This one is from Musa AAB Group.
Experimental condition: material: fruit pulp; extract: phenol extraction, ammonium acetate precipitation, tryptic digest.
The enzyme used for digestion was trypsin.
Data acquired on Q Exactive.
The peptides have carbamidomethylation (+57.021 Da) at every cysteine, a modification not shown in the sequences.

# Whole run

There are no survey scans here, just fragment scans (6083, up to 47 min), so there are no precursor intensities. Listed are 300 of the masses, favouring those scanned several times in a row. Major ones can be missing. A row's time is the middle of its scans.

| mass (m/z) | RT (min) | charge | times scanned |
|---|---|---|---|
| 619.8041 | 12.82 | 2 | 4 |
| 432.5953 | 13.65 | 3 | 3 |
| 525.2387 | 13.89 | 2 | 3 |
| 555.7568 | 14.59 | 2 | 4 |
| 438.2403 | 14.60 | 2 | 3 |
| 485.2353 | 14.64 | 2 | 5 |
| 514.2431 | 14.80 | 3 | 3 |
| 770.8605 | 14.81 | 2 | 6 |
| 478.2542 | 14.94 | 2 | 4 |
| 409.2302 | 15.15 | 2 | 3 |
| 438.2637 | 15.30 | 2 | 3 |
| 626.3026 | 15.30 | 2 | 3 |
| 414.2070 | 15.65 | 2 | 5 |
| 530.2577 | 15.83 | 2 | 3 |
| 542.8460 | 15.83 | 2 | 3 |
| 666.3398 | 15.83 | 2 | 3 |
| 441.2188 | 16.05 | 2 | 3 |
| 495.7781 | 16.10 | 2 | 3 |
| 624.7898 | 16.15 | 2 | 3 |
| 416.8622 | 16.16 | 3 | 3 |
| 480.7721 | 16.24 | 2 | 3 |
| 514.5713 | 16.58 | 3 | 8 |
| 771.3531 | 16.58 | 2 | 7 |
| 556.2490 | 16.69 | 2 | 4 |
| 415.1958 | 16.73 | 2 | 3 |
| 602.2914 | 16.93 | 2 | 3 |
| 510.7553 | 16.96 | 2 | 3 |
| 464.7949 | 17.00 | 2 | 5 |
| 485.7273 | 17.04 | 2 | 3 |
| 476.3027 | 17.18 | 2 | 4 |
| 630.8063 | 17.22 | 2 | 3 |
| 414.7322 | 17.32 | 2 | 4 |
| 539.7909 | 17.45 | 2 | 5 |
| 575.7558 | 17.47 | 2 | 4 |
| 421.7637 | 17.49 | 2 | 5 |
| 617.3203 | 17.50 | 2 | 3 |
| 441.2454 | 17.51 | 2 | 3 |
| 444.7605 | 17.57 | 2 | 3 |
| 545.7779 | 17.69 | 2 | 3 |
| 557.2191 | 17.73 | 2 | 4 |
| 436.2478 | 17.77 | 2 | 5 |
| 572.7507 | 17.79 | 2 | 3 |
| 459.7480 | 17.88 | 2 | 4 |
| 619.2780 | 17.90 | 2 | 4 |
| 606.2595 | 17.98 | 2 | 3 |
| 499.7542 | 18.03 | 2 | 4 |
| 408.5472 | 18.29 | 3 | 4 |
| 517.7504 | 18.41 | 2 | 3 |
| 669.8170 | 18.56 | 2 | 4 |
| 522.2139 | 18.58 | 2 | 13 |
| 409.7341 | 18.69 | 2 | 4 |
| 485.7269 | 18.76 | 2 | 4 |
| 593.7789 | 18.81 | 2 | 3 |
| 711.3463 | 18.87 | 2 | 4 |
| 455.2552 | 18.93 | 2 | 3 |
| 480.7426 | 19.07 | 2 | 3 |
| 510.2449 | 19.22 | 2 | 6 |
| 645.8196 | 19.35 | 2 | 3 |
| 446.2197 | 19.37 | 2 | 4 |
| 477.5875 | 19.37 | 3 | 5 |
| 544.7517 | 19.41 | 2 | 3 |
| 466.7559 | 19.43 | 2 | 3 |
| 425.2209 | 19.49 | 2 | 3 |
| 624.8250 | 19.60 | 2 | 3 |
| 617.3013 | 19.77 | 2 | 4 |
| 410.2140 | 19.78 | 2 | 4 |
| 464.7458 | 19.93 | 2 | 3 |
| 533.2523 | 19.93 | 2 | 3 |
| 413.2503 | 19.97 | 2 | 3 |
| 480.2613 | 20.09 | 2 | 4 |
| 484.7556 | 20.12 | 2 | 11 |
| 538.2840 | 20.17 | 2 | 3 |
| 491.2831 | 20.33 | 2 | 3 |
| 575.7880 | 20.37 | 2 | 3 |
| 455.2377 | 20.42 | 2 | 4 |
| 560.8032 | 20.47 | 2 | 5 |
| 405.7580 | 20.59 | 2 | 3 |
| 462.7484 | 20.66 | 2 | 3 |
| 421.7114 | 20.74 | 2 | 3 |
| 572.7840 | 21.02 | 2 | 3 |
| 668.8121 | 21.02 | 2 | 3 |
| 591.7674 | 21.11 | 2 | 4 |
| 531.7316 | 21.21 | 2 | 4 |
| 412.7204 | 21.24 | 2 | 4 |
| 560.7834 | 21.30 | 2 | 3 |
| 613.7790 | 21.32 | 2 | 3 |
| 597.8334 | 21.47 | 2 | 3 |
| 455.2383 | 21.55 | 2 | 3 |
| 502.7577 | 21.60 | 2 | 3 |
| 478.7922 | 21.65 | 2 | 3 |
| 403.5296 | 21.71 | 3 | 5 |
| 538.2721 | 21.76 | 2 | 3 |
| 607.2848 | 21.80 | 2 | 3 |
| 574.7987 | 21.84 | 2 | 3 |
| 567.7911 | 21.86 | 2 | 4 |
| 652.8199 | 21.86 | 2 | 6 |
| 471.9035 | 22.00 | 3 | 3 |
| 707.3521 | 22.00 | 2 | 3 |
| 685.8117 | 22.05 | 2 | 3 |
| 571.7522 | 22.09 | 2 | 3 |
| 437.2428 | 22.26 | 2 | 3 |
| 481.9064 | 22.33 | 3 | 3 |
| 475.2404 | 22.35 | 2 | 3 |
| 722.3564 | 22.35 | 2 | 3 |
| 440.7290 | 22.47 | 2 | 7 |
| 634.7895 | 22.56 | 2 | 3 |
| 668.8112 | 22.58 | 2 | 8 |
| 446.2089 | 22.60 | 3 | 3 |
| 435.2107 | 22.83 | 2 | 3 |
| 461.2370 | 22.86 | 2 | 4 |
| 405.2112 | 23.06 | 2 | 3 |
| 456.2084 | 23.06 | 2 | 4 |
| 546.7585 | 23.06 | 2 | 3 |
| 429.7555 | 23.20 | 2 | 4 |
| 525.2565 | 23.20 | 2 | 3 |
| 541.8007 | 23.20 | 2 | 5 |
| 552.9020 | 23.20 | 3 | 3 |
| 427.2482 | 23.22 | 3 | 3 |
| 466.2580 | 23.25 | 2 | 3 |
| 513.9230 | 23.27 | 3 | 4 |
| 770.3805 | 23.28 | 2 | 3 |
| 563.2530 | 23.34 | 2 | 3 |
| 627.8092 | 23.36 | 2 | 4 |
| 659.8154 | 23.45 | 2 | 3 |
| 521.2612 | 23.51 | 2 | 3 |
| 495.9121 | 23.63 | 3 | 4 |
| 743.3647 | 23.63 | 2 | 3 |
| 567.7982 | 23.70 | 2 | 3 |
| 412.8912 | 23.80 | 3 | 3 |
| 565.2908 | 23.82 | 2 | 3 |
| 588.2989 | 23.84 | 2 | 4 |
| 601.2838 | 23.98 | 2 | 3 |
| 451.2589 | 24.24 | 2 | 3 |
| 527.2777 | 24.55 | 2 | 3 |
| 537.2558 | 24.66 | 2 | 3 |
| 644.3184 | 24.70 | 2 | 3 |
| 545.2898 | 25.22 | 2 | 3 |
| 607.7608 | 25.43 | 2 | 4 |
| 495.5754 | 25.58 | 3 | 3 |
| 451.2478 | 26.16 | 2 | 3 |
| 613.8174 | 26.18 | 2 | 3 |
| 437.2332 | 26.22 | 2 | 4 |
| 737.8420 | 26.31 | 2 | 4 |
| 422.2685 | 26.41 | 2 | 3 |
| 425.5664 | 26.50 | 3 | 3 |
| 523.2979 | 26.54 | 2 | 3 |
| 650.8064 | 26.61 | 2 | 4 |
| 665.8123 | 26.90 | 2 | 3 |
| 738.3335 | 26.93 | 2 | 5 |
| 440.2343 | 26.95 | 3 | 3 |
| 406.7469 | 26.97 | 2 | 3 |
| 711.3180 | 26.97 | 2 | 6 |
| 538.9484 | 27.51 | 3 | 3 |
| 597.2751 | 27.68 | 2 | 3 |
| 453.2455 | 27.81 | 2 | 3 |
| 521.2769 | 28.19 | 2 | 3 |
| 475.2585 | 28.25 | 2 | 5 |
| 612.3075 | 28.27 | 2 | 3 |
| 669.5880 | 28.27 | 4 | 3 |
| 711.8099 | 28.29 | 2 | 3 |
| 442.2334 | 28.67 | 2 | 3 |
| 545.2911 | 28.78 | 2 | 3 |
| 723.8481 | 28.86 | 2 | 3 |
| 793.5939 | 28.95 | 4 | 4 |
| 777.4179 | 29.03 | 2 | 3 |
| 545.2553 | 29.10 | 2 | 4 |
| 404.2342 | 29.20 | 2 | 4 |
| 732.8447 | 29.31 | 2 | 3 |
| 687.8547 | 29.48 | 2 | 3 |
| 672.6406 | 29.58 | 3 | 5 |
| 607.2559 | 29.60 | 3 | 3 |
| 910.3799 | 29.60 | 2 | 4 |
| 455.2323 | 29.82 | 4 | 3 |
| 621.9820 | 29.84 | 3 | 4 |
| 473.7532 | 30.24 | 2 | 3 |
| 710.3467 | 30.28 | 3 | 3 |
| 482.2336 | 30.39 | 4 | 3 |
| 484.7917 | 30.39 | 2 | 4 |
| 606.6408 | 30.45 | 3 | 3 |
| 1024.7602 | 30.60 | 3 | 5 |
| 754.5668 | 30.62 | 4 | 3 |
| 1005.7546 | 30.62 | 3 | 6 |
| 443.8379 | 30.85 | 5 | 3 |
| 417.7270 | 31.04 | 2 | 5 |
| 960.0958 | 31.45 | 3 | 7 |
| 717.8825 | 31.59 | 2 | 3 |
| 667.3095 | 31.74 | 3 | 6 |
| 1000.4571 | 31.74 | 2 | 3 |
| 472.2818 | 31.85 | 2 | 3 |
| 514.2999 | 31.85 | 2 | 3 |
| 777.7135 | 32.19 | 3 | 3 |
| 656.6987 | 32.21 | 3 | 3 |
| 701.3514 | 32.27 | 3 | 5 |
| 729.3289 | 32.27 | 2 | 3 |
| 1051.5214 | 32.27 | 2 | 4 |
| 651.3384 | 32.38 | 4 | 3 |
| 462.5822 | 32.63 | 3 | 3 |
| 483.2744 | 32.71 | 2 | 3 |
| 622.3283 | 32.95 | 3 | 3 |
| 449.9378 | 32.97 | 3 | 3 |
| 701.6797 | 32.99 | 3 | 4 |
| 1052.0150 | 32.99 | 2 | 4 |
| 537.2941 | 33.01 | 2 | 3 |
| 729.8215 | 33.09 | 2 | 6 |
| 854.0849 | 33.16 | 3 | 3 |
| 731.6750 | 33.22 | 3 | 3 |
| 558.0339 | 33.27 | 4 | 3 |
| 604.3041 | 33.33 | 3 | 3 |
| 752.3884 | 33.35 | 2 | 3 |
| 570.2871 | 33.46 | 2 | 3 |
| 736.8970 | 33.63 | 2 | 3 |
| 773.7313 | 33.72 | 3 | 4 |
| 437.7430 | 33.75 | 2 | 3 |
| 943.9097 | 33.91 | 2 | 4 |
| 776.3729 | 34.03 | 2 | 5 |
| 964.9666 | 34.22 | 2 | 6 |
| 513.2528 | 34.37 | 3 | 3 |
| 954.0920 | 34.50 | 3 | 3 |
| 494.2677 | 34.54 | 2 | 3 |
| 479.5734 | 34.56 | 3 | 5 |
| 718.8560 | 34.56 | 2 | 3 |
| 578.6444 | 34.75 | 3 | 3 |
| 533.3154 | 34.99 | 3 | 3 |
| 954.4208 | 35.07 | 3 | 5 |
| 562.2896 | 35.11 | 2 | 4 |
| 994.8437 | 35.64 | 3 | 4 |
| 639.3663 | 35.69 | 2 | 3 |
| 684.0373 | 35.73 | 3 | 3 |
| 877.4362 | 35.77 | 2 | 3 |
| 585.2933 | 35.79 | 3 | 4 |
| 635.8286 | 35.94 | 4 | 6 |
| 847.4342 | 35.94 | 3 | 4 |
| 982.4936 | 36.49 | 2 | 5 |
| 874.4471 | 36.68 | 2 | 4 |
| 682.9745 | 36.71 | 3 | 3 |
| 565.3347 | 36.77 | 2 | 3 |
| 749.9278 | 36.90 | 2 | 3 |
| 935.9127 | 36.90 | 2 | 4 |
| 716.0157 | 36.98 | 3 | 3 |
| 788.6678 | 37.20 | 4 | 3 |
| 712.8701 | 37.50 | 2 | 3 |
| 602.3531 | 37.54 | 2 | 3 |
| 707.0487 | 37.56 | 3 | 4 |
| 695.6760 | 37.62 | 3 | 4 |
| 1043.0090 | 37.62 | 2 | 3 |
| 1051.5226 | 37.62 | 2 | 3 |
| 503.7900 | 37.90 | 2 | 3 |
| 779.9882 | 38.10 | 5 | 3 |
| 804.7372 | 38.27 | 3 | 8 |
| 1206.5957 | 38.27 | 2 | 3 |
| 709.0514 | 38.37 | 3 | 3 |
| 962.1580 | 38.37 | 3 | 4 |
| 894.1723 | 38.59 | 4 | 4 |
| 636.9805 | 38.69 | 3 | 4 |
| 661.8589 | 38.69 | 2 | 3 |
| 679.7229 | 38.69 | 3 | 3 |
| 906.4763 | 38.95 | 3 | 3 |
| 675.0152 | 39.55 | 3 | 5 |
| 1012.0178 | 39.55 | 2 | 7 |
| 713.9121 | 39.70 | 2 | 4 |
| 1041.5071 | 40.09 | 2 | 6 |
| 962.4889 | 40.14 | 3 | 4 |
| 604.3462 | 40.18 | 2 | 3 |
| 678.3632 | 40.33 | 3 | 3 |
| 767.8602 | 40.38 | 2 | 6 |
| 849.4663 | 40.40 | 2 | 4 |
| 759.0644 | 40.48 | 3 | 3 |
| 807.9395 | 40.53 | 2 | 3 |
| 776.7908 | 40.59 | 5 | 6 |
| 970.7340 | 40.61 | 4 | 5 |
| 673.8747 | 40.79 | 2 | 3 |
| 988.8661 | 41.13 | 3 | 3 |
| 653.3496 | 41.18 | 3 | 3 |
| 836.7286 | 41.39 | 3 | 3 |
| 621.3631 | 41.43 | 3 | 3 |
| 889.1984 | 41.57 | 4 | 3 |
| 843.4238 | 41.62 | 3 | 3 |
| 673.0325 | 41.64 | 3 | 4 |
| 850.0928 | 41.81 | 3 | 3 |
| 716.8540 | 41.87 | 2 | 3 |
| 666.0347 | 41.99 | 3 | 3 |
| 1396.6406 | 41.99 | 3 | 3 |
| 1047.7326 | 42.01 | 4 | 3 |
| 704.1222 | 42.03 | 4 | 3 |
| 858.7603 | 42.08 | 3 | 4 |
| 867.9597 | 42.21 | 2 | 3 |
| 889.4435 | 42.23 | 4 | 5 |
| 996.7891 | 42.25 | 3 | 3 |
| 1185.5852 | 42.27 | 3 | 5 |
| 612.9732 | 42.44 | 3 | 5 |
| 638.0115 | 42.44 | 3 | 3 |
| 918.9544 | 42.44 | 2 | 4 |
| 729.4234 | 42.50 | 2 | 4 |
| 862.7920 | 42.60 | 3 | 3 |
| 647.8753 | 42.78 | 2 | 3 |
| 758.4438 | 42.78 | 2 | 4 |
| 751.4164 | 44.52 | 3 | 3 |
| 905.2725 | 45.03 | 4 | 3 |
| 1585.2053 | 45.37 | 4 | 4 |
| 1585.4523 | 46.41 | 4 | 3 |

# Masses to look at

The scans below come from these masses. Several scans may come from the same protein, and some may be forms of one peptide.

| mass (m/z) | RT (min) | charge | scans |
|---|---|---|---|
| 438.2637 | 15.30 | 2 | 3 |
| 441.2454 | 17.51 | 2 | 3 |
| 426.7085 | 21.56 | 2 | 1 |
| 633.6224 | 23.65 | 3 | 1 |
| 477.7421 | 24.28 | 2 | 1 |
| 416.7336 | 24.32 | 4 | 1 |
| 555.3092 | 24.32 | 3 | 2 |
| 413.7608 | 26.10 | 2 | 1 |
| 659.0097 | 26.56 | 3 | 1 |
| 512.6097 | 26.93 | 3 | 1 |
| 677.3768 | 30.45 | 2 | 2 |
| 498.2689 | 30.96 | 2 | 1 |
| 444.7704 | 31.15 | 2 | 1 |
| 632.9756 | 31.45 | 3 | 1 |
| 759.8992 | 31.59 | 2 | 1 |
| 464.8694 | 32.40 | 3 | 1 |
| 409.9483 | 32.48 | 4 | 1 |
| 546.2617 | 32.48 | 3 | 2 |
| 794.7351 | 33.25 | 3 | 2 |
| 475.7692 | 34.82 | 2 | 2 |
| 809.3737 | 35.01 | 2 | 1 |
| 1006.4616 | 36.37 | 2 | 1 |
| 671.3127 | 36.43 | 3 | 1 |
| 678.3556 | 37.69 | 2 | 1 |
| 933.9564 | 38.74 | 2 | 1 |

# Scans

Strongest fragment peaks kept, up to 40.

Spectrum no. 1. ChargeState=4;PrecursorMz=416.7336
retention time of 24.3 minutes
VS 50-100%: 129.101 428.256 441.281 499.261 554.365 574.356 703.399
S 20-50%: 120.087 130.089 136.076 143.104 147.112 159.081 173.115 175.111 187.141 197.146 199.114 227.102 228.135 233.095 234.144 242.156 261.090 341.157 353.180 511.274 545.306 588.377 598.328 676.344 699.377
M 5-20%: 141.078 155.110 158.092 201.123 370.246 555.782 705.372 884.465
Candidate sequences:
1. KQLALPENATVAGHSK	99%
From: Acyl carrier protein (GSMUA_250110.1, A0A804KQU7, Musa acuminata)
Interpreted peaks: 147.112 -> y_1, 234.144 -> y_2, 499.261 -> y_5, 598.328 -> y_6, 699.377 -> y_7, 884.465 -> y_9, 555.782 -> y_11²⁺, 370.246 -> b_3, 441.281 -> b_4, 554.365 -> b_5, 129.101 -> y_1-H2O, 228.135 -> VAG internal

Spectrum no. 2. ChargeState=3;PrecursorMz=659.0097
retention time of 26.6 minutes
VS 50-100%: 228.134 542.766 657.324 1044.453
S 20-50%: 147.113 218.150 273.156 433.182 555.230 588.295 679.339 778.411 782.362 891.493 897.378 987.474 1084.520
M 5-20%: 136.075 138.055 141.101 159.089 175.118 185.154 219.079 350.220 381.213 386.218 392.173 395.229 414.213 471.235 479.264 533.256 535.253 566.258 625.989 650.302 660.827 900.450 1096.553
Candidate sequences:
1. VLHELDALPPKNN[Deamidated]GEEAK	75%
2. VLHELDALPPKN[Deamidated]NGEEAK	10%
The site of the modification is ambiguous.
From: Glutamate decarboxylase (GSMUA_143830.1, A0A804IYA2, Musa acuminata)
Interpreted peaks, taking the likeliest candidate: 147.113 -> y_1, 218.150 -> y_2, 533.256 -> y_5, 987.474 -> y_9, 1084.520 -> y_10, 542.766 -> y_10²⁺, 588.295 -> y_16³⁺, 625.989 -> y_17³⁺, 350.220 -> b_3, 479.264 -> b_4, 778.411 -> b_7, 891.493 -> b_8

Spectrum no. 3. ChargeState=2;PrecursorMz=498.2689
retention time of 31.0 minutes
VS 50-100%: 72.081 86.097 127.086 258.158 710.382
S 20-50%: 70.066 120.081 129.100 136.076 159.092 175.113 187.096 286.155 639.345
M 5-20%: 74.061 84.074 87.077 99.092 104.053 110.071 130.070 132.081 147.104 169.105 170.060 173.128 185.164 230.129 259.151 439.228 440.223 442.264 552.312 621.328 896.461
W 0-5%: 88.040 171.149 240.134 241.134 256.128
Candidate sequences:
1. VWASLYTR	99%
From: (wild Malaysian banana) hypothetical protein (GSMUA_225440.1, A0A8D6ZR03, Musa acuminata)
Interpreted peaks: 439.228 -> y_3, 552.312 -> y_4, 639.345 -> y_5, 710.382 -> y_6, 896.461 -> y_7, 286.155 -> b_2, 440.223 -> y_7-NH3²⁺, 258.158 -> a_2, 72.081 -> imm. V, 74.061 -> imm. T, 86.097 -> imm. L/I, 136.076 -> imm. Y, 159.092 -> imm. W

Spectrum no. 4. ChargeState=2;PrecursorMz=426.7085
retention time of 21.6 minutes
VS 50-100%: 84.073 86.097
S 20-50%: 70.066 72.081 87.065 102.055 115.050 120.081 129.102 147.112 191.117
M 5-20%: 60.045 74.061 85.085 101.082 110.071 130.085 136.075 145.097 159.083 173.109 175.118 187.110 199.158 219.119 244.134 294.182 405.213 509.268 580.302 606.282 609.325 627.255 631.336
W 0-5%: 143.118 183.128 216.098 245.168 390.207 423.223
Candidate sequences:
1. GGESVEFK	99%
From: (wild Malaysian banana) hypothetical protein (GSMUA_225440.1, A0A8D6ZR03, Musa acuminata)
Interpreted peaks: 147.112 -> y_1, 294.182 -> y_2, 423.223 -> y_3, 609.325 -> y_5, 115.050 -> b_2, 129.102 -> y_1-H2O, 130.085 -> y_1-NH3, 405.213 -> y_3-H2O, 216.098 -> a_3, 60.045 -> imm. S, 72.081 -> imm. V, 102.055 -> imm. E, 120.081 -> imm. F

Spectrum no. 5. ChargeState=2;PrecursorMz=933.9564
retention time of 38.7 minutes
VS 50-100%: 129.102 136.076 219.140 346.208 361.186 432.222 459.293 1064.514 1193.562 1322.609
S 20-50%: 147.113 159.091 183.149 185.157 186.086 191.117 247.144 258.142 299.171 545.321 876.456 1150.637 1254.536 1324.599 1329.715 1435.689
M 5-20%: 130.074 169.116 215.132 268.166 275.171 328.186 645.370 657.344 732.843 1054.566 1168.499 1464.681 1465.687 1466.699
Candidate sequences:
1. FVNALEEMGGSSWLAQK	99%
From: (wild Malaysian banana) hypothetical protein (GSMUA_225440.1, A0A8D6ZR03, Musa acuminata)
Interpreted peaks: 147.113 -> y_1, 275.171 -> y_2, 346.208 -> y_3, 459.293 -> y_4, 645.370 -> y_5, 876.456 -> y_8, 1064.514 -> y_10, 1193.562 -> y_11, 1322.609 -> y_12, 1435.689 -> y_13, 247.144 -> b_2, 361.186 -> b_3, 432.222 -> b_4, 129.102 -> y_1-H2O, 258.142 -> y_2-NH3, 186.086 -> NA internal, 299.171 -> NAL internal, 159.091 -> imm. W

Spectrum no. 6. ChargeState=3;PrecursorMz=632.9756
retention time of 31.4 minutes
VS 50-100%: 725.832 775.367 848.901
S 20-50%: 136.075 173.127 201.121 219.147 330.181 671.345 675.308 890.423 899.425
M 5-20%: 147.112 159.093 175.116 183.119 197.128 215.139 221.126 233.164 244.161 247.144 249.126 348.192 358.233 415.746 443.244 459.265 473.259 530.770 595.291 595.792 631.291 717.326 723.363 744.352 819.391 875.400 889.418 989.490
Candidate sequences:
1. VTFVTCEDDDRIASIR	99%
From: (wild Malaysian banana) hypothetical protein (GSMUA_225440.1, A0A8D6ZR03, Musa acuminata)
Interpreted peaks: 175.116 -> y_1, 358.233 -> y_6²⁺, 415.746 -> y_7²⁺, 473.259 -> y_8²⁺, 530.770 -> y_9²⁺, 595.291 -> y_10²⁺, 675.308 -> y_11²⁺, 725.832 -> y_12²⁺, 775.367 -> y_13²⁺, 848.901 -> y_14²⁺, 899.425 -> y_15²⁺, 201.121 -> b_2, 348.192 -> b_3, 890.423 -> y_15-H2O²⁺, 330.181 -> b_3-H2O, 717.326 -> b_12-H2O²⁺, 173.127 -> a_2, 219.147 -> FV-CO internal, 247.144 -> FV internal, 595.792 -> y_10²⁺ 13C

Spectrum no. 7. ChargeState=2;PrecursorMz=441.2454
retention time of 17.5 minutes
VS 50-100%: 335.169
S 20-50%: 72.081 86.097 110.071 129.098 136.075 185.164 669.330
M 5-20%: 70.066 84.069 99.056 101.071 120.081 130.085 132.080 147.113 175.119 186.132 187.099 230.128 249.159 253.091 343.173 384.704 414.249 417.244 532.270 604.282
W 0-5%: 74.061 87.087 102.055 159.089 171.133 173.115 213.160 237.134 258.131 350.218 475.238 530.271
Candidate sequences:
1. LVHDIER	50%
2. IVHDIER	50%
I/L variants: identical fragment masses.
From: Glutamate decarboxylase (GSMUA_143830.1, A0A804IYA2, Musa acuminata)
Interpreted peaks, taking the likeliest candidate: 175.119 -> y_1, 417.244 -> y_3, 532.270 -> y_4, 669.330 -> y_5, 335.169 -> y_5²⁺, 384.704 -> y_6²⁺, 213.160 -> b_2, 350.218 -> b_3, 185.164 -> a_2, 237.134 -> VH internal, 253.091 -> HD internal, 72.081 -> imm. V, 86.097 -> imm. L/I, 102.055 -> imm. E, 110.071 -> imm. H

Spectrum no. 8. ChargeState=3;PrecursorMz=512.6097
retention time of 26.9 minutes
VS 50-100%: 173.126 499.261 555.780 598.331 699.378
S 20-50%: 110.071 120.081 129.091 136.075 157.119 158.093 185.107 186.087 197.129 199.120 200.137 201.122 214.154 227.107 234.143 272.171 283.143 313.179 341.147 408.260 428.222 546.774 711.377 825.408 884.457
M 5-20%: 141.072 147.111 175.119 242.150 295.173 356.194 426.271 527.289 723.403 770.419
Relative to scan 1, the neutral mass is about 128.10 Da lighter. The peaks in common include that scan's y_1, y_2, y_5, y_6, y_7, y_9 and y_11²⁺. Moved by the same mass: that scan's b_3 to 242.150 (b_2 here), b_5 to 426.271 (b_4 here).
Candidate sequences:
1. QLALPENATVAGHSK	99%
From: Acyl carrier protein (GSMUA_250110.1, A0A804KQU7, Musa acuminata)
Interpreted peaks: 147.111 -> y_1, 234.143 -> y_2, 428.222 -> y_4, 499.261 -> y_5, 598.331 -> y_6, 699.378 -> y_7, 770.419 -> y_8, 884.457 -> y_9, 555.780 -> y_11²⁺, 242.150 -> b_2, 426.271 -> b_4, 546.774 -> y_11-H2O²⁺, 295.173 -> b_3-H2O, 408.260 -> b_4-H2O, 214.154 -> a_2, 158.093 -> NA-CO internal, 186.087 -> NA internal, 201.122 -> TV internal, 341.147 -> PEN internal, 110.071 -> imm. H

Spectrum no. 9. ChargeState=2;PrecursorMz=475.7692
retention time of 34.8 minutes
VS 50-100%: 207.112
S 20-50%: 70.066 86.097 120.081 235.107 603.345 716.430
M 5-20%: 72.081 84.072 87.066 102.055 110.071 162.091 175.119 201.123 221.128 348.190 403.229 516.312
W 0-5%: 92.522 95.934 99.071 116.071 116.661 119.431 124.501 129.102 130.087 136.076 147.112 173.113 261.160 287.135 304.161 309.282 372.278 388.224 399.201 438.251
Candidate sequences:
1. SFLSLVER	99%
From: (wild Malaysian banana) hypothetical protein (GSMUA_225440.1, A0A8D6ZR03, Musa acuminata)
Interpreted peaks: 175.119 -> y_1, 304.161 -> y_2, 403.229 -> y_3, 516.312 -> y_4, 603.345 -> y_5, 716.430 -> y_6, 235.107 -> b_2, 348.190 -> b_3, 287.135 -> y_2-NH3, 207.112 -> a_2, 201.123 -> LS internal, 261.160 -> FL internal, 72.081 -> imm. V, 86.097 -> imm. L/I, 102.055 -> imm. E, 120.081 -> imm. F

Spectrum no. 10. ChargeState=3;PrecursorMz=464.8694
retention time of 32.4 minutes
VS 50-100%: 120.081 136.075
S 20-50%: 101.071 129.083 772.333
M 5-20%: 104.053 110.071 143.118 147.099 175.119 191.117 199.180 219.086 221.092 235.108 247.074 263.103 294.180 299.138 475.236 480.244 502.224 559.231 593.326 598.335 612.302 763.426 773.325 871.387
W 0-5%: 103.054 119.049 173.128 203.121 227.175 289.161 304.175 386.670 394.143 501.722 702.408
Candidate sequences:
1. GAFDMVCHWNR	99%
From: (wild Malaysian banana) hypothetical protein (GSMUA_225440.1, A0A8D6ZR03, Musa acuminata)
Interpreted peaks: 175.119 -> y_1, 289.161 -> y_2, 475.236 -> y_3, 612.302 -> y_4, 772.333 -> y_5, 386.670 -> y_5²⁺, 871.387 -> y_6, 501.722 -> y_7²⁺, 559.231 -> y_8²⁺, 101.071 -> a_2, 235.108 -> FD-CO internal, 247.074 -> DM internal, 263.103 -> FD internal, 394.143 -> FDM internal, 104.053 -> imm. M, 110.071 -> imm. H, 120.081 -> imm. F

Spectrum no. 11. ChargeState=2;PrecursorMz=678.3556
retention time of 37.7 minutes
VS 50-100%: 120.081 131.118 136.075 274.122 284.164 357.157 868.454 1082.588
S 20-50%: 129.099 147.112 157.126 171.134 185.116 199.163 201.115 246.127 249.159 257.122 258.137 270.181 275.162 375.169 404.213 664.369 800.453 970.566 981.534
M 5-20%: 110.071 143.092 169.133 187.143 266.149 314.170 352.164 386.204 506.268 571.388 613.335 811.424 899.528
Candidate sequences:
1. LCTIGFFLEQK	99%
From: (wild Malaysian banana) hypothetical protein (GSMUA_225440.1, A0A8D6ZR03, Musa acuminata)
Interpreted peaks: 147.112 -> y_1, 404.213 -> y_3, 664.369 -> y_5, 811.424 -> y_6, 868.454 -> y_7, 981.534 -> y_8, 1082.588 -> y_9, 274.122 -> b_2, 375.169 -> b_3, 386.204 -> y_3-H2O, 357.157 -> b_3-H2O, 246.127 -> a_2, 352.164 -> GFF internal, 120.081 -> imm. F

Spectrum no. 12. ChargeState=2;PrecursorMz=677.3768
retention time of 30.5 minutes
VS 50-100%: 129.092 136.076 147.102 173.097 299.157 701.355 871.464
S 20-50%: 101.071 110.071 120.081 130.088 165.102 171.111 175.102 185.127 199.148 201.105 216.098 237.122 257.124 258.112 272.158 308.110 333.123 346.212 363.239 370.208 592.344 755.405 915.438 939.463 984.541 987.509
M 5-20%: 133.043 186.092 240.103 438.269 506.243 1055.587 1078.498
Candidate sequences:
1. LGQALGIPENSVR	90%
From: (wild Malaysian banana) hypothetical protein (GSMUA_225440.1, A0A8D6ZR03, Musa acuminata)
Interpreted peaks: 701.355 -> y_6, 871.464 -> y_8, 984.541 -> y_9, 1055.587 -> y_10, 171.111 -> b_2, 370.208 -> b_4, 257.124 -> GQA internal, 101.071 -> imm. Q

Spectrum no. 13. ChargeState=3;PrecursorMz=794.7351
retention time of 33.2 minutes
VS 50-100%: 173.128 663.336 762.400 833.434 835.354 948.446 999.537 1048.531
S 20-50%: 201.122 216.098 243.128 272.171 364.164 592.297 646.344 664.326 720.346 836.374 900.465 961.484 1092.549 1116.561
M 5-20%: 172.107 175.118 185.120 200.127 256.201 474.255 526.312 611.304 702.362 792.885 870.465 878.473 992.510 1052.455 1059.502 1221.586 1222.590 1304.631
Candidate sequences:
1. QNPSHGTASVLELSQAVAETSGAK	90%
From: (wild Malaysian banana) hypothetical protein (GSMUA_225440.1, A0A8D6ZR03, Musa acuminata)
Interpreted peaks: 592.297 -> y_6, 663.336 -> y_7, 762.400 -> y_8, 833.434 -> y_9, 961.484 -> y_10, 1048.531 -> y_11, 702.362 -> y_14²⁺, 1092.549 -> b_11, 1221.586 -> b_12, 611.304 -> b_12²⁺, 201.122 -> y_2-NH3, 216.098 -> SGA internal, 1222.590 -> b_12 13C

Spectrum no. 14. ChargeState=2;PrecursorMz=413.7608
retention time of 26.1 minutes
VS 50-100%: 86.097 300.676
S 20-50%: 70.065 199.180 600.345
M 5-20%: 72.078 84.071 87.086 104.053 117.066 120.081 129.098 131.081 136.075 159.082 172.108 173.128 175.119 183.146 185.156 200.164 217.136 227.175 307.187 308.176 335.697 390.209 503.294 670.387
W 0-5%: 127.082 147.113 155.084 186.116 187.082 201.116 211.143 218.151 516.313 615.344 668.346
Candidate sequences:
1. ILPINTR	90%
From: (wild Malaysian banana) hypothetical protein (GSMUA_225440.1, A0A8D6ZR03, Musa acuminata)
Interpreted peaks: 175.119 -> y_1, 390.209 -> y_3, 503.294 -> y_4, 600.345 -> y_5, 300.676 -> y_5²⁺, 227.175 -> b_2, 199.180 -> a_2, 211.143 -> LP internal, 70.065 -> imm. P, 86.097 -> imm. L/I

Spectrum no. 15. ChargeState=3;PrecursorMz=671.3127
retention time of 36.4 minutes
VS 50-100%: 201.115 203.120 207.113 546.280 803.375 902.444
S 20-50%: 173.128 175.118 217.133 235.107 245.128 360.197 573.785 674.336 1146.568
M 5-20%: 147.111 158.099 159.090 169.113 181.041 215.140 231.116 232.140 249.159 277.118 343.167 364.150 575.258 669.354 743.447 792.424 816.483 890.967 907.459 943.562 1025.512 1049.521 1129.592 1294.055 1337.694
Candidate sequences:
1. SFESEAGASPFVEQWQGR	99%
From: (wild Malaysian banana) hypothetical protein (GSMUA_225440.1, A0A8D6ZR03, Musa acuminata)
Interpreted peaks: 175.118 -> y_1, 232.140 -> y_2, 360.197 -> y_3, 546.280 -> y_4, 674.336 -> y_5, 803.375 -> y_6, 902.444 -> y_7, 1049.521 -> y_8, 1146.568 -> y_9, 573.785 -> y_9²⁺, 235.107 -> b_2, 364.150 -> b_3, 343.167 -> y_3-NH3, 207.113 -> a_2, 217.133 -> PF-CO internal, 245.128 -> PF internal, 277.118 -> FE internal, 159.090 -> imm. W

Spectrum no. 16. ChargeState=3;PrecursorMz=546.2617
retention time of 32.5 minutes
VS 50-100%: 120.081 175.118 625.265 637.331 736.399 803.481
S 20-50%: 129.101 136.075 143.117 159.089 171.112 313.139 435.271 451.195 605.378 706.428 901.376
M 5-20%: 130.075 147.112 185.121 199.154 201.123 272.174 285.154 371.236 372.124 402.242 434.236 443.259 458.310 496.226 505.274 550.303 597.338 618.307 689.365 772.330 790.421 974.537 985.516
Candidate sequences:
1. SRHDEFEVSDFLR	99%
From: Glutamate decarboxylase (GSMUA_143830.1, A0A804IYA2, Musa acuminata)
Interpreted peaks: 175.118 -> y_1, 435.271 -> y_3, 550.303 -> y_4, 637.331 -> y_5, 736.399 -> y_6, 496.226 -> b_4, 625.265 -> b_5, 313.139 -> b_5²⁺, 772.330 -> b_6, 901.376 -> b_7, 451.195 -> b_7²⁺, 120.081 -> imm. F

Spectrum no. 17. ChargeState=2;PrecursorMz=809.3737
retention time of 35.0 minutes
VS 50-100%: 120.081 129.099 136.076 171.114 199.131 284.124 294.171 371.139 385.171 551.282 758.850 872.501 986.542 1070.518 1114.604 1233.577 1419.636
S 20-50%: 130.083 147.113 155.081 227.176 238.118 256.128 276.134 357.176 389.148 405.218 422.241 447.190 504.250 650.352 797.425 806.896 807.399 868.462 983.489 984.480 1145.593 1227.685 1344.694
Candidate sequences:
1. TPGEYSDAFVEQFK	99%
From: (wild Malaysian banana) hypothetical protein (GSMUA_225440.1, A0A8D6ZR03, Musa acuminata)
Interpreted peaks: 147.113 -> y_1, 422.241 -> y_3, 551.282 -> y_4, 650.352 -> y_5, 797.425 -> y_6, 868.462 -> y_7, 983.489 -> y_8, 1070.518 -> y_9, 1233.577 -> y_10, 1419.636 -> y_12, 758.850 -> y_13²⁺, 256.128 -> b_3, 385.171 -> b_4, 405.218 -> y_3-NH3, 238.118 -> b_3-H2O, 171.114 -> a_2, 357.176 -> a_4, 155.081 -> PG internal, 276.134 -> QF internal, 284.124 -> PGE internal, 447.190 -> PGEY internal, 504.250 -> FVEQ internal, 120.081 -> imm. F, 136.076 -> imm. Y

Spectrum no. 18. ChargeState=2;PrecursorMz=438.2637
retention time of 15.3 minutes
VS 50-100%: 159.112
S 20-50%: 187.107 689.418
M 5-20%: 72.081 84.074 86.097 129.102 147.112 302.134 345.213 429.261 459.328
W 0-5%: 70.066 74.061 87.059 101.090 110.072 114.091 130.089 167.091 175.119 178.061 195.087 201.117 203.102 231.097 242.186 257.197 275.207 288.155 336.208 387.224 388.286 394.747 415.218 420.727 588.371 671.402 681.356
Candidate sequences:
1. SVTEALKK	99%
From: Glutamate decarboxylase (GSMUA_143830.1, A0A804IYA2, Musa acuminata)
Interpreted peaks: 147.112 -> y_1, 275.207 -> y_2, 459.328 -> y_4, 588.371 -> y_5, 689.418 -> y_6, 345.213 -> y_6²⁺, 394.747 -> y_7²⁺, 187.107 -> b_2, 288.155 -> b_3, 129.102 -> y_1-H2O, 257.197 -> y_2-H2O, 671.402 -> y_6-H2O, 336.208 -> y_6-H2O²⁺, 159.112 -> a_2, 429.261 -> parent-H2O²⁺, 203.102 -> TE-CO internal, 231.097 -> TE internal, 242.186 -> LK internal, 302.134 -> TEA internal, 415.218 -> TEAL internal, 72.081 -> imm. V, 74.061 -> imm. T, 86.097 -> imm. L/I

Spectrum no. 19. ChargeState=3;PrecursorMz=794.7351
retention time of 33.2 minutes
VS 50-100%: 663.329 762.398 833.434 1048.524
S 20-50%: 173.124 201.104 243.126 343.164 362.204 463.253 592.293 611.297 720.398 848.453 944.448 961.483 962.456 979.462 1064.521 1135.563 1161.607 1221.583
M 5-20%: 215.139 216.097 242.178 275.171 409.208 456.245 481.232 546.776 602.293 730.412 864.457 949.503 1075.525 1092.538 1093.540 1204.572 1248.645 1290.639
Same precursor as scan 13 and at about the same time. Shared peaks include that scan's b_12, b_12²⁺, y_6, y_7, y_8, y_9, y_10 and y_11.
Candidate sequences:
1. QNPSHGTASVLELSQAVAETSGAK	99%
From: (wild Malaysian banana) hypothetical protein (GSMUA_225440.1, A0A8D6ZR03, Musa acuminata)
Interpreted peaks: 275.171 -> y_3, 362.204 -> y_4, 463.253 -> y_5, 592.293 -> y_6, 663.329 -> y_7, 762.398 -> y_8, 833.434 -> y_9, 961.483 -> y_10, 1048.524 -> y_11, 1161.607 -> y_12, 1290.639 -> y_13, 979.462 -> b_10, 1092.538 -> b_11, 546.776 -> b_11²⁺, 1221.583 -> b_12, 611.297 -> b_12²⁺, 481.232 -> b_10-H2O²⁺, 1075.525 -> b_11-NH3, 1204.572 -> b_12-NH3, 602.293 -> b_12-H2O²⁺, 216.097 -> SQ internal, 1093.540 -> b_11 13C

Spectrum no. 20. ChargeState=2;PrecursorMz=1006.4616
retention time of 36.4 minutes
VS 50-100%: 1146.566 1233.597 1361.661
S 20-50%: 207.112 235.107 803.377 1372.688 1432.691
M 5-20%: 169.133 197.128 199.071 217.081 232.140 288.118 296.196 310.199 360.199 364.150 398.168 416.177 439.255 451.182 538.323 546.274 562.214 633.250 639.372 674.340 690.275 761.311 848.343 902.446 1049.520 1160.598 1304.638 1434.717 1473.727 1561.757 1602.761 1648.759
The same neutral mass as scan 15, in a different charge state and at about the same time. Shared peaks include scan 15's y_2, y_3, y_4, y_5, y_6, y_7, y_8 and y_9.
Candidate sequences:
1. SFESEAGASPFVEQWQGR	99%
From: (wild Malaysian banana) hypothetical protein (GSMUA_225440.1, A0A8D6ZR03, Musa acuminata)
Interpreted peaks: 232.140 -> y_2, 360.199 -> y_3, 546.274 -> y_4, 674.340 -> y_5, 803.377 -> y_6, 902.446 -> y_7, 1049.520 -> y_8, 1146.566 -> y_9, 1233.597 -> y_10, 1304.638 -> y_11, 1361.661 -> y_12, 1432.691 -> y_13, 1561.757 -> y_14, 1648.759 -> y_15, 235.107 -> b_2, 364.150 -> b_3, 451.182 -> b_4, 562.214 -> b_5-H2O, 633.250 -> b_6-H2O, 690.275 -> b_7-H2O, 761.311 -> b_8-H2O, 848.343 -> b_9-H2O, 207.112 -> a_2, 199.071 -> ES-H2O internal, 217.081 -> ES internal, 288.118 -> SEA internal

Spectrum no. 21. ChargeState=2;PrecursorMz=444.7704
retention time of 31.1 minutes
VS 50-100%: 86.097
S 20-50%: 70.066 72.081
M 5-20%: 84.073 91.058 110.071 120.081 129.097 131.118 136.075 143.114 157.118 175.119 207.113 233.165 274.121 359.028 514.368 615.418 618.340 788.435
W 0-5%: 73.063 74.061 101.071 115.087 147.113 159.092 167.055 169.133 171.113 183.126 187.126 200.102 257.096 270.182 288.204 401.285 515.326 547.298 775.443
Candidate sequences:
1. LCTLLLR	99%
From: (wild Malaysian banana) hypothetical protein (GSMUA_225440.1, A0A8D6ZR03, Musa acuminata)
Interpreted peaks: 175.119 -> y_1, 288.204 -> y_2, 401.285 -> y_3, 514.368 -> y_4, 615.418 -> y_5, 775.443 -> y_6, 274.121 -> b_2, 74.061 -> imm. T, 86.097 -> imm. L/I

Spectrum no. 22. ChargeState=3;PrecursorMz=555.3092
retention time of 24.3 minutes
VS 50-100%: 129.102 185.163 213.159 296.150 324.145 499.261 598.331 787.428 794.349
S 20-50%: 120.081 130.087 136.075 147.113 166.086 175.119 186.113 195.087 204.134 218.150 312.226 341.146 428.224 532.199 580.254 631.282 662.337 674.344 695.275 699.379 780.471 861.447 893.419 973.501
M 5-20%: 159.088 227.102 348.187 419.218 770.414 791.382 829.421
Same neutral mass as scan 1, in a different charge state and at about the same time. Recurring here: scan 1's y_1, y_5, y_6 and y_7.
Candidate sequences:
1. KQLALPENATVAGHSK	90%
From: Acyl carrier protein (GSMUA_250110.1, A0A804KQU7, Musa acuminata)
Interpreted peaks: 147.113 -> y_1, 428.224 -> y_4, 499.261 -> y_5, 598.331 -> y_6, 699.379 -> y_7, 770.414 -> y_8, 780.471 -> b_7, 129.102 -> y_1-H2O, 130.087 -> y_1-NH3, 120.081 -> b_2-H2O²⁺, 341.146 -> PEN internal

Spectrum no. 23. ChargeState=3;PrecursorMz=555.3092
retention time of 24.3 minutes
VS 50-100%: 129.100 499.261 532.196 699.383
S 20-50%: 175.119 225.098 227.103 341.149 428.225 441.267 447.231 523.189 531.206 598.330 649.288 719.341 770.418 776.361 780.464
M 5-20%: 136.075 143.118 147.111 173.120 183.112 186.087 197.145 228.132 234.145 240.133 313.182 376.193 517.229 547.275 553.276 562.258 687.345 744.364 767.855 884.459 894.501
The same precursor as scan 22 and at about the same time. The peaks in common include scan 22's b_7, y_1, y_4, y_5, y_6, y_7 and y_8.
Candidate sequences:
1. KQLALPENATVAGHSK	99%
From: Acyl carrier protein (GSMUA_250110.1, A0A804KQU7, Musa acuminata)
Interpreted peaks: 147.111 -> y_1, 234.145 -> y_2, 428.225 -> y_4, 499.261 -> y_5, 598.330 -> y_6, 699.383 -> y_7, 770.418 -> y_8, 884.459 -> y_9, 780.464 -> b_7, 894.501 -> b_8, 129.100 -> y_1-H2O, 547.275 -> y_11-NH3²⁺, 240.133 -> b_2-NH3

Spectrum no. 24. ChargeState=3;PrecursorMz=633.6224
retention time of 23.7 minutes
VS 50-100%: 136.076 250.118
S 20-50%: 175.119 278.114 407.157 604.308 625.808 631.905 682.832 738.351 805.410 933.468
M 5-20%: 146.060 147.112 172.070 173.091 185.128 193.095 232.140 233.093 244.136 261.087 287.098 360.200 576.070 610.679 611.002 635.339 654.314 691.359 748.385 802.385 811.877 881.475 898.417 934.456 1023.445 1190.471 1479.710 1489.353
Candidate sequences:
1. NYEQGGPGYQGGPPHQGR	99%
From: (wild Malaysian banana) hypothetical protein (GSMUA_155890.1, A0A804JEJ4, Musa acuminata)
Interpreted peaks: 175.119 -> y_1, 232.140 -> y_2, 360.200 -> y_3, 691.359 -> y_6, 748.385 -> y_7, 805.410 -> y_8, 933.468 -> y_9, 625.808 -> y_12²⁺, 654.314 -> y_13²⁺, 682.832 -> y_14²⁺, 278.114 -> b_2, 407.157 -> b_3, 738.351 -> y_15-NH3²⁺, 802.385 -> y_16-H2O²⁺, 261.087 -> b_2-NH3, 1190.471 -> b_12-H2O, 250.118 -> a_2, 136.076 -> imm. Y

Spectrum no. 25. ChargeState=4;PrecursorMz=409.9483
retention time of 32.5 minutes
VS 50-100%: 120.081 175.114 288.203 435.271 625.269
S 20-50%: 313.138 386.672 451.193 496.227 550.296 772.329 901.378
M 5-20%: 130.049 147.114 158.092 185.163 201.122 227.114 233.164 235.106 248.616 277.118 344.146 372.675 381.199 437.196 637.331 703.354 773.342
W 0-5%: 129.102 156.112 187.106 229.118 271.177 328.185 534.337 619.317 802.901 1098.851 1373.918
The same neutral mass as scan 16, at another charge and at about the same time. Recurring here: scan 16's b_5, b_5²⁺, b_6, b_7, b_7²⁺, y_3, y_4 and y_5.
Candidate sequences:
1. SRHDEFEVSDFLR	99%
From: Glutamate decarboxylase (GSMUA_143830.1, A0A804IYA2, Musa acuminata)
Interpreted peaks: 288.203 -> y_2, 435.271 -> y_3, 550.296 -> y_4, 637.331 -> y_5, 381.199 -> b_3, 496.227 -> b_4, 248.616 -> b_4²⁺, 625.269 -> b_5, 313.138 -> b_5²⁺, 772.329 -> b_6, 386.672 -> b_6²⁺, 901.378 -> b_7, 451.193 -> b_7²⁺, 158.092 -> y_1-NH3, 271.177 -> y_2-NH3, 619.317 -> y_5-H2O, 227.114 -> b_2-NH3, 187.106 -> VS internal, 201.122 -> EV-CO internal, 229.118 -> EV internal, 277.118 -> EF internal, 120.081 -> imm. F

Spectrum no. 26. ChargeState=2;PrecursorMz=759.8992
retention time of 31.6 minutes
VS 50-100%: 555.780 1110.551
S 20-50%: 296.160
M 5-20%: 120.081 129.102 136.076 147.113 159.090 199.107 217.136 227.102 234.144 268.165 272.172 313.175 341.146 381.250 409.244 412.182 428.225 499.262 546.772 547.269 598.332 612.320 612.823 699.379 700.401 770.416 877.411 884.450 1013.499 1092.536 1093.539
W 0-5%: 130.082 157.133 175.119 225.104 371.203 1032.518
Compared with scan 8, this peptide measures about 17.02 Da lighter. Shared peaks include scan 8's y_2, y_4, y_5, y_6, y_7, y_8, y_9 and y_11²⁺. Shifted by that mass: that scan's b_4 to 409.244.
Candidate sequences:
1. [Gln->pyro-Glu]-QLALPENATVAGHSK	99%
From: Acyl carrier protein (GSMUA_250110.1, A0A804KQU7, Musa acuminata)
Interpreted peaks: 147.113 -> y_1, 234.144 -> y_2, 371.203 -> y_3, 428.225 -> y_4, 499.262 -> y_5, 598.332 -> y_6, 699.379 -> y_7, 770.416 -> y_8, 884.450 -> y_9, 1013.499 -> y_10, 1110.551 -> y_11, 555.780 -> y_11²⁺, 612.320 -> y_12²⁺, 296.160 -> b_3, 409.244 -> b_4, 129.102 -> y_1-H2O, 1092.536 -> y_11-H2O, 546.772 -> y_11-H2O²⁺, 547.269 -> y_11-NH3²⁺, 268.165 -> a_3, 381.250 -> a_4, 199.107 -> PE-CO internal, 227.102 -> PE internal, 341.146 -> PEN internal, 412.182 -> PENA internal, 612.823 -> y_12²⁺ 13C

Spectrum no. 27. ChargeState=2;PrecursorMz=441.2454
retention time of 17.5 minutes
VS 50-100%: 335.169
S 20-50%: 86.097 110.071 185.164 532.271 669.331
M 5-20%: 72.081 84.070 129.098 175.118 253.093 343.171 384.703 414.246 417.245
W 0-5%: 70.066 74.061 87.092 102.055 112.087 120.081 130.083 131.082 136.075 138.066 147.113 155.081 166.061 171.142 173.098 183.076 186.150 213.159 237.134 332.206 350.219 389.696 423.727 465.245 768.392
Candidate sequences:
1. LVHDIER	50%
2. IVHDIER	50%
I/L variants: identical fragment masses.
From: Glutamate decarboxylase (GSMUA_143830.1, A0A804IYA2, Musa acuminata)
Interpreted peaks, taking the likeliest candidate: 175.118 -> y_1, 417.245 -> y_3, 532.271 -> y_4, 669.331 -> y_5, 335.169 -> y_5²⁺, 768.392 -> y_6, 384.703 -> y_6²⁺, 213.159 -> b_2, 350.219 -> b_3, 465.245 -> b_4, 332.206 -> b_3-H2O, 185.164 -> a_2, 237.134 -> VH internal, 253.093 -> HD internal, 72.081 -> imm. V, 86.097 -> imm. L/I, 102.055 -> imm. E, 110.071 -> imm. H, 112.087 -> imm. R-NH3

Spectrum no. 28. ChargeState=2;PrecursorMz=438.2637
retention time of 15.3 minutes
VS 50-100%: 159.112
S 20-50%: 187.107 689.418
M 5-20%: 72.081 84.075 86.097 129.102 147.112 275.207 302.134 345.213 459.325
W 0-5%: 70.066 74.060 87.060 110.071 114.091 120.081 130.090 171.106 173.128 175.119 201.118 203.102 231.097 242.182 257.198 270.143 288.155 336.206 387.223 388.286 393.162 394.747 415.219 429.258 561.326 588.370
The same precursor as scan 18 and at about the same time. Recurring here: that scan's b_3, y_1, y_2, y_4, y_5, y_6, y_6²⁺ and y_7²⁺.
Candidate sequences:
1. SVTEALKK	99%
From: Glutamate decarboxylase (GSMUA_143830.1, A0A804IYA2, Musa acuminata)
Interpreted peaks: 147.112 -> y_1, 275.207 -> y_2, 459.325 -> y_4, 588.370 -> y_5, 689.418 -> y_6, 345.213 -> y_6²⁺, 394.747 -> y_7²⁺, 187.107 -> b_2, 288.155 -> b_3, 129.102 -> y_1-H2O, 257.198 -> y_2-H2O, 336.206 -> y_6-H2O²⁺, 270.143 -> b_3-H2O, 159.112 -> a_2, 429.258 -> parent-H2O²⁺, 203.102 -> TE-CO internal, 231.097 -> TE internal, 302.134 -> TEA internal, 415.219 -> TEAL internal, 72.081 -> imm. V, 74.060 -> imm. T, 86.097 -> imm. L/I

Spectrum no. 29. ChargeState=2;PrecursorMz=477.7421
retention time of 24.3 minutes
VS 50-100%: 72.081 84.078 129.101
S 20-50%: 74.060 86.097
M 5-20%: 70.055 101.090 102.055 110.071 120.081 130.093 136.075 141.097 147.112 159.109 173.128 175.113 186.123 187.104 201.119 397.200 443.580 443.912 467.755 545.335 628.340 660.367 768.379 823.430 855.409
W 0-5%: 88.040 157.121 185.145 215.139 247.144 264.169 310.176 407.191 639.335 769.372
Candidate sequences:
1. VSEEISYK	99%
From: (wild Malaysian banana) hypothetical protein (GSMUA_155890.1, A0A804JEJ4, Musa acuminata)
Interpreted peaks: 147.112 -> y_1, 310.176 -> y_2, 639.335 -> y_5, 768.379 -> y_6, 855.409 -> y_7, 187.104 -> b_2, 129.101 -> y_1-H2O, 72.081 -> imm. V, 86.097 -> imm. L/I, 102.055 -> imm. E, 136.075 -> imm. Y

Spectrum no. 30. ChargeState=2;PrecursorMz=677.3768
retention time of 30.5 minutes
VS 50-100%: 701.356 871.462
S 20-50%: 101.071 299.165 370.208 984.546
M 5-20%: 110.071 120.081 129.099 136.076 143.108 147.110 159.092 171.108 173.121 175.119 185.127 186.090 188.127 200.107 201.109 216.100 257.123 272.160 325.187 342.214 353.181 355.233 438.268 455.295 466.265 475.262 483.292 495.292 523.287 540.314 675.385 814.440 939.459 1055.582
The same precursor as scan 12 and at about the same time. Shared peaks include that scan's b_4, y_6, y_8, y_9 and y_10.
Candidate sequences:
1. LGQALGIPENSVR	99%
From: (wild Malaysian banana) hypothetical protein (GSMUA_225440.1, A0A8D6ZR03, Musa acuminata)
Interpreted peaks: 175.119 -> y_1, 475.262 -> y_4, 701.356 -> y_6, 814.440 -> y_7, 871.462 -> y_8, 984.546 -> y_9, 1055.582 -> y_10, 370.208 -> b_4, 483.292 -> b_5, 540.314 -> b_6, 353.181 -> b_4-NH3, 466.265 -> b_5-NH3, 523.287 -> b_6-NH3, 342.214 -> a_4, 455.295 -> a_5, 185.127 -> AL internal, 257.123 -> GQA internal, 355.233 -> ALGI internal, 101.071 -> imm. Q

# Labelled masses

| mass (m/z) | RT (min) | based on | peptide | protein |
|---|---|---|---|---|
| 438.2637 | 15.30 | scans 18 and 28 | SVTEALKK | Glutamate decarboxylase (A0A804IYA2) |
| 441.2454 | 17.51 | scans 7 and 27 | LVHDIER (I or L uncertain) | Glutamate decarboxylase (A0A804IYA2) |
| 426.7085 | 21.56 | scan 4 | GGESVEFK | (wild Malaysian banana) hypothetical protein (A0A8D6ZR03) |
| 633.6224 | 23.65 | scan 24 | NYEQGGPGYQGGPPHQGR | (wild Malaysian banana) hypothetical protein (A0A804JEJ4) |
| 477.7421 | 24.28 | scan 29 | VSEEISYK | (wild Malaysian banana) hypothetical protein (A0A804JEJ4) |
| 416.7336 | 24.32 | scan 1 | KQLALPENATVAGHSK | Acyl carrier protein (A0A804KQU7) |
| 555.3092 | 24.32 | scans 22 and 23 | KQLALPENATVAGHSK | Acyl carrier protein (A0A804KQU7) |
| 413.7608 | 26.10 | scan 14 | ILPINTR | (wild Malaysian banana) hypothetical protein (A0A8D6ZR03) |
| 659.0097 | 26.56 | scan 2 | VLHELDALPPKNN[Deamidated]GEEAK (site uncertain) | Glutamate decarboxylase (A0A804IYA2) |
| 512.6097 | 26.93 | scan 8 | QLALPENATVAGHSK | Acyl carrier protein (A0A804KQU7) |
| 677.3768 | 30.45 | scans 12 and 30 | LGQALGIPENSVR | (wild Malaysian banana) hypothetical protein (A0A8D6ZR03) |
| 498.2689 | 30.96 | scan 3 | VWASLYTR | (wild Malaysian banana) hypothetical protein (A0A8D6ZR03) |
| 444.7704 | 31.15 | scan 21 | LCTLLLR | (wild Malaysian banana) hypothetical protein (A0A8D6ZR03) |
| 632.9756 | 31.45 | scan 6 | VTFVTCEDDDRIASIR | (wild Malaysian banana) hypothetical protein (A0A8D6ZR03) |
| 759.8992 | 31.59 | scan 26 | [Gln->pyro-Glu]-QLALPENATVAGHSK | Acyl carrier protein (A0A804KQU7) |
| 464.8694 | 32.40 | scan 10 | GAFDMVCHWNR | (wild Malaysian banana) hypothetical protein (A0A8D6ZR03) |
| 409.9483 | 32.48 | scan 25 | SRHDEFEVSDFLR | Glutamate decarboxylase (A0A804IYA2) |
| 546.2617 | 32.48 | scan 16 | SRHDEFEVSDFLR | Glutamate decarboxylase (A0A804IYA2) |
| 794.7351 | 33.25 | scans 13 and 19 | QNPSHGTASVLELSQAVAETSGAK | (wild Malaysian banana) hypothetical protein (A0A8D6ZR03) |
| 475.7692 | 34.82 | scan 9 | SFLSLVER | (wild Malaysian banana) hypothetical protein (A0A8D6ZR03) |
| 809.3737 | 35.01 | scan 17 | TPGEYSDAFVEQFK | (wild Malaysian banana) hypothetical protein (A0A8D6ZR03) |
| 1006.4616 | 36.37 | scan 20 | SFESEAGASPFVEQWQGR | (wild Malaysian banana) hypothetical protein (A0A8D6ZR03) |
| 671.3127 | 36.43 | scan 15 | SFESEAGASPFVEQWQGR | (wild Malaysian banana) hypothetical protein (A0A8D6ZR03) |
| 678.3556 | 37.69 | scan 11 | LCTIGFFLEQK | (wild Malaysian banana) hypothetical protein (A0A8D6ZR03) |
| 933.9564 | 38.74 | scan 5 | FVNALEEMGGSSWLAQK | (wild Malaysian banana) hypothetical protein (A0A8D6ZR03) |

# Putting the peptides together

- Scans 1, 8, 22, 23 and 26: 2 peptides of Acyl carrier protein (GSMUA_250110.1, A0A804KQU7, Musa acuminata). These scans cover residues 73-88 of its 141 residues.
- Scans 2, 7, 16, 18, 25, 27 and 28: 4 peptides of Glutamate decarboxylase (GSMUA_143830.1, A0A804IYA2, Musa acuminata). These scans cover residues 384-396, 433-457 and 467-474 of its 489 residues.
- Scans 3, 4, 5, 6, 9, 10, 11, 12, 13, 14, 15, 17, 19, 20, 21 and 30: 13 peptides of (wild Malaysian banana) hypothetical protein (GSMUA_225440.1, A0A8D6ZR03, Musa acuminata). These scans cover residues 207-214, 241-251, 285-302, 493-506, 623-639, 733-745, 763-769, 856-871, 926-949, 1001-1008, 1046-1052, 1094-1101 and 1230-1240 of its 1265 residues.
- Scans 24 and 29: 2 peptides of (wild Malaysian banana) hypothetical protein (GSMUA_155890.1, A0A804JEJ4, Musa acuminata). These scans cover residues 150-157 and 436-453 of its 460 residues.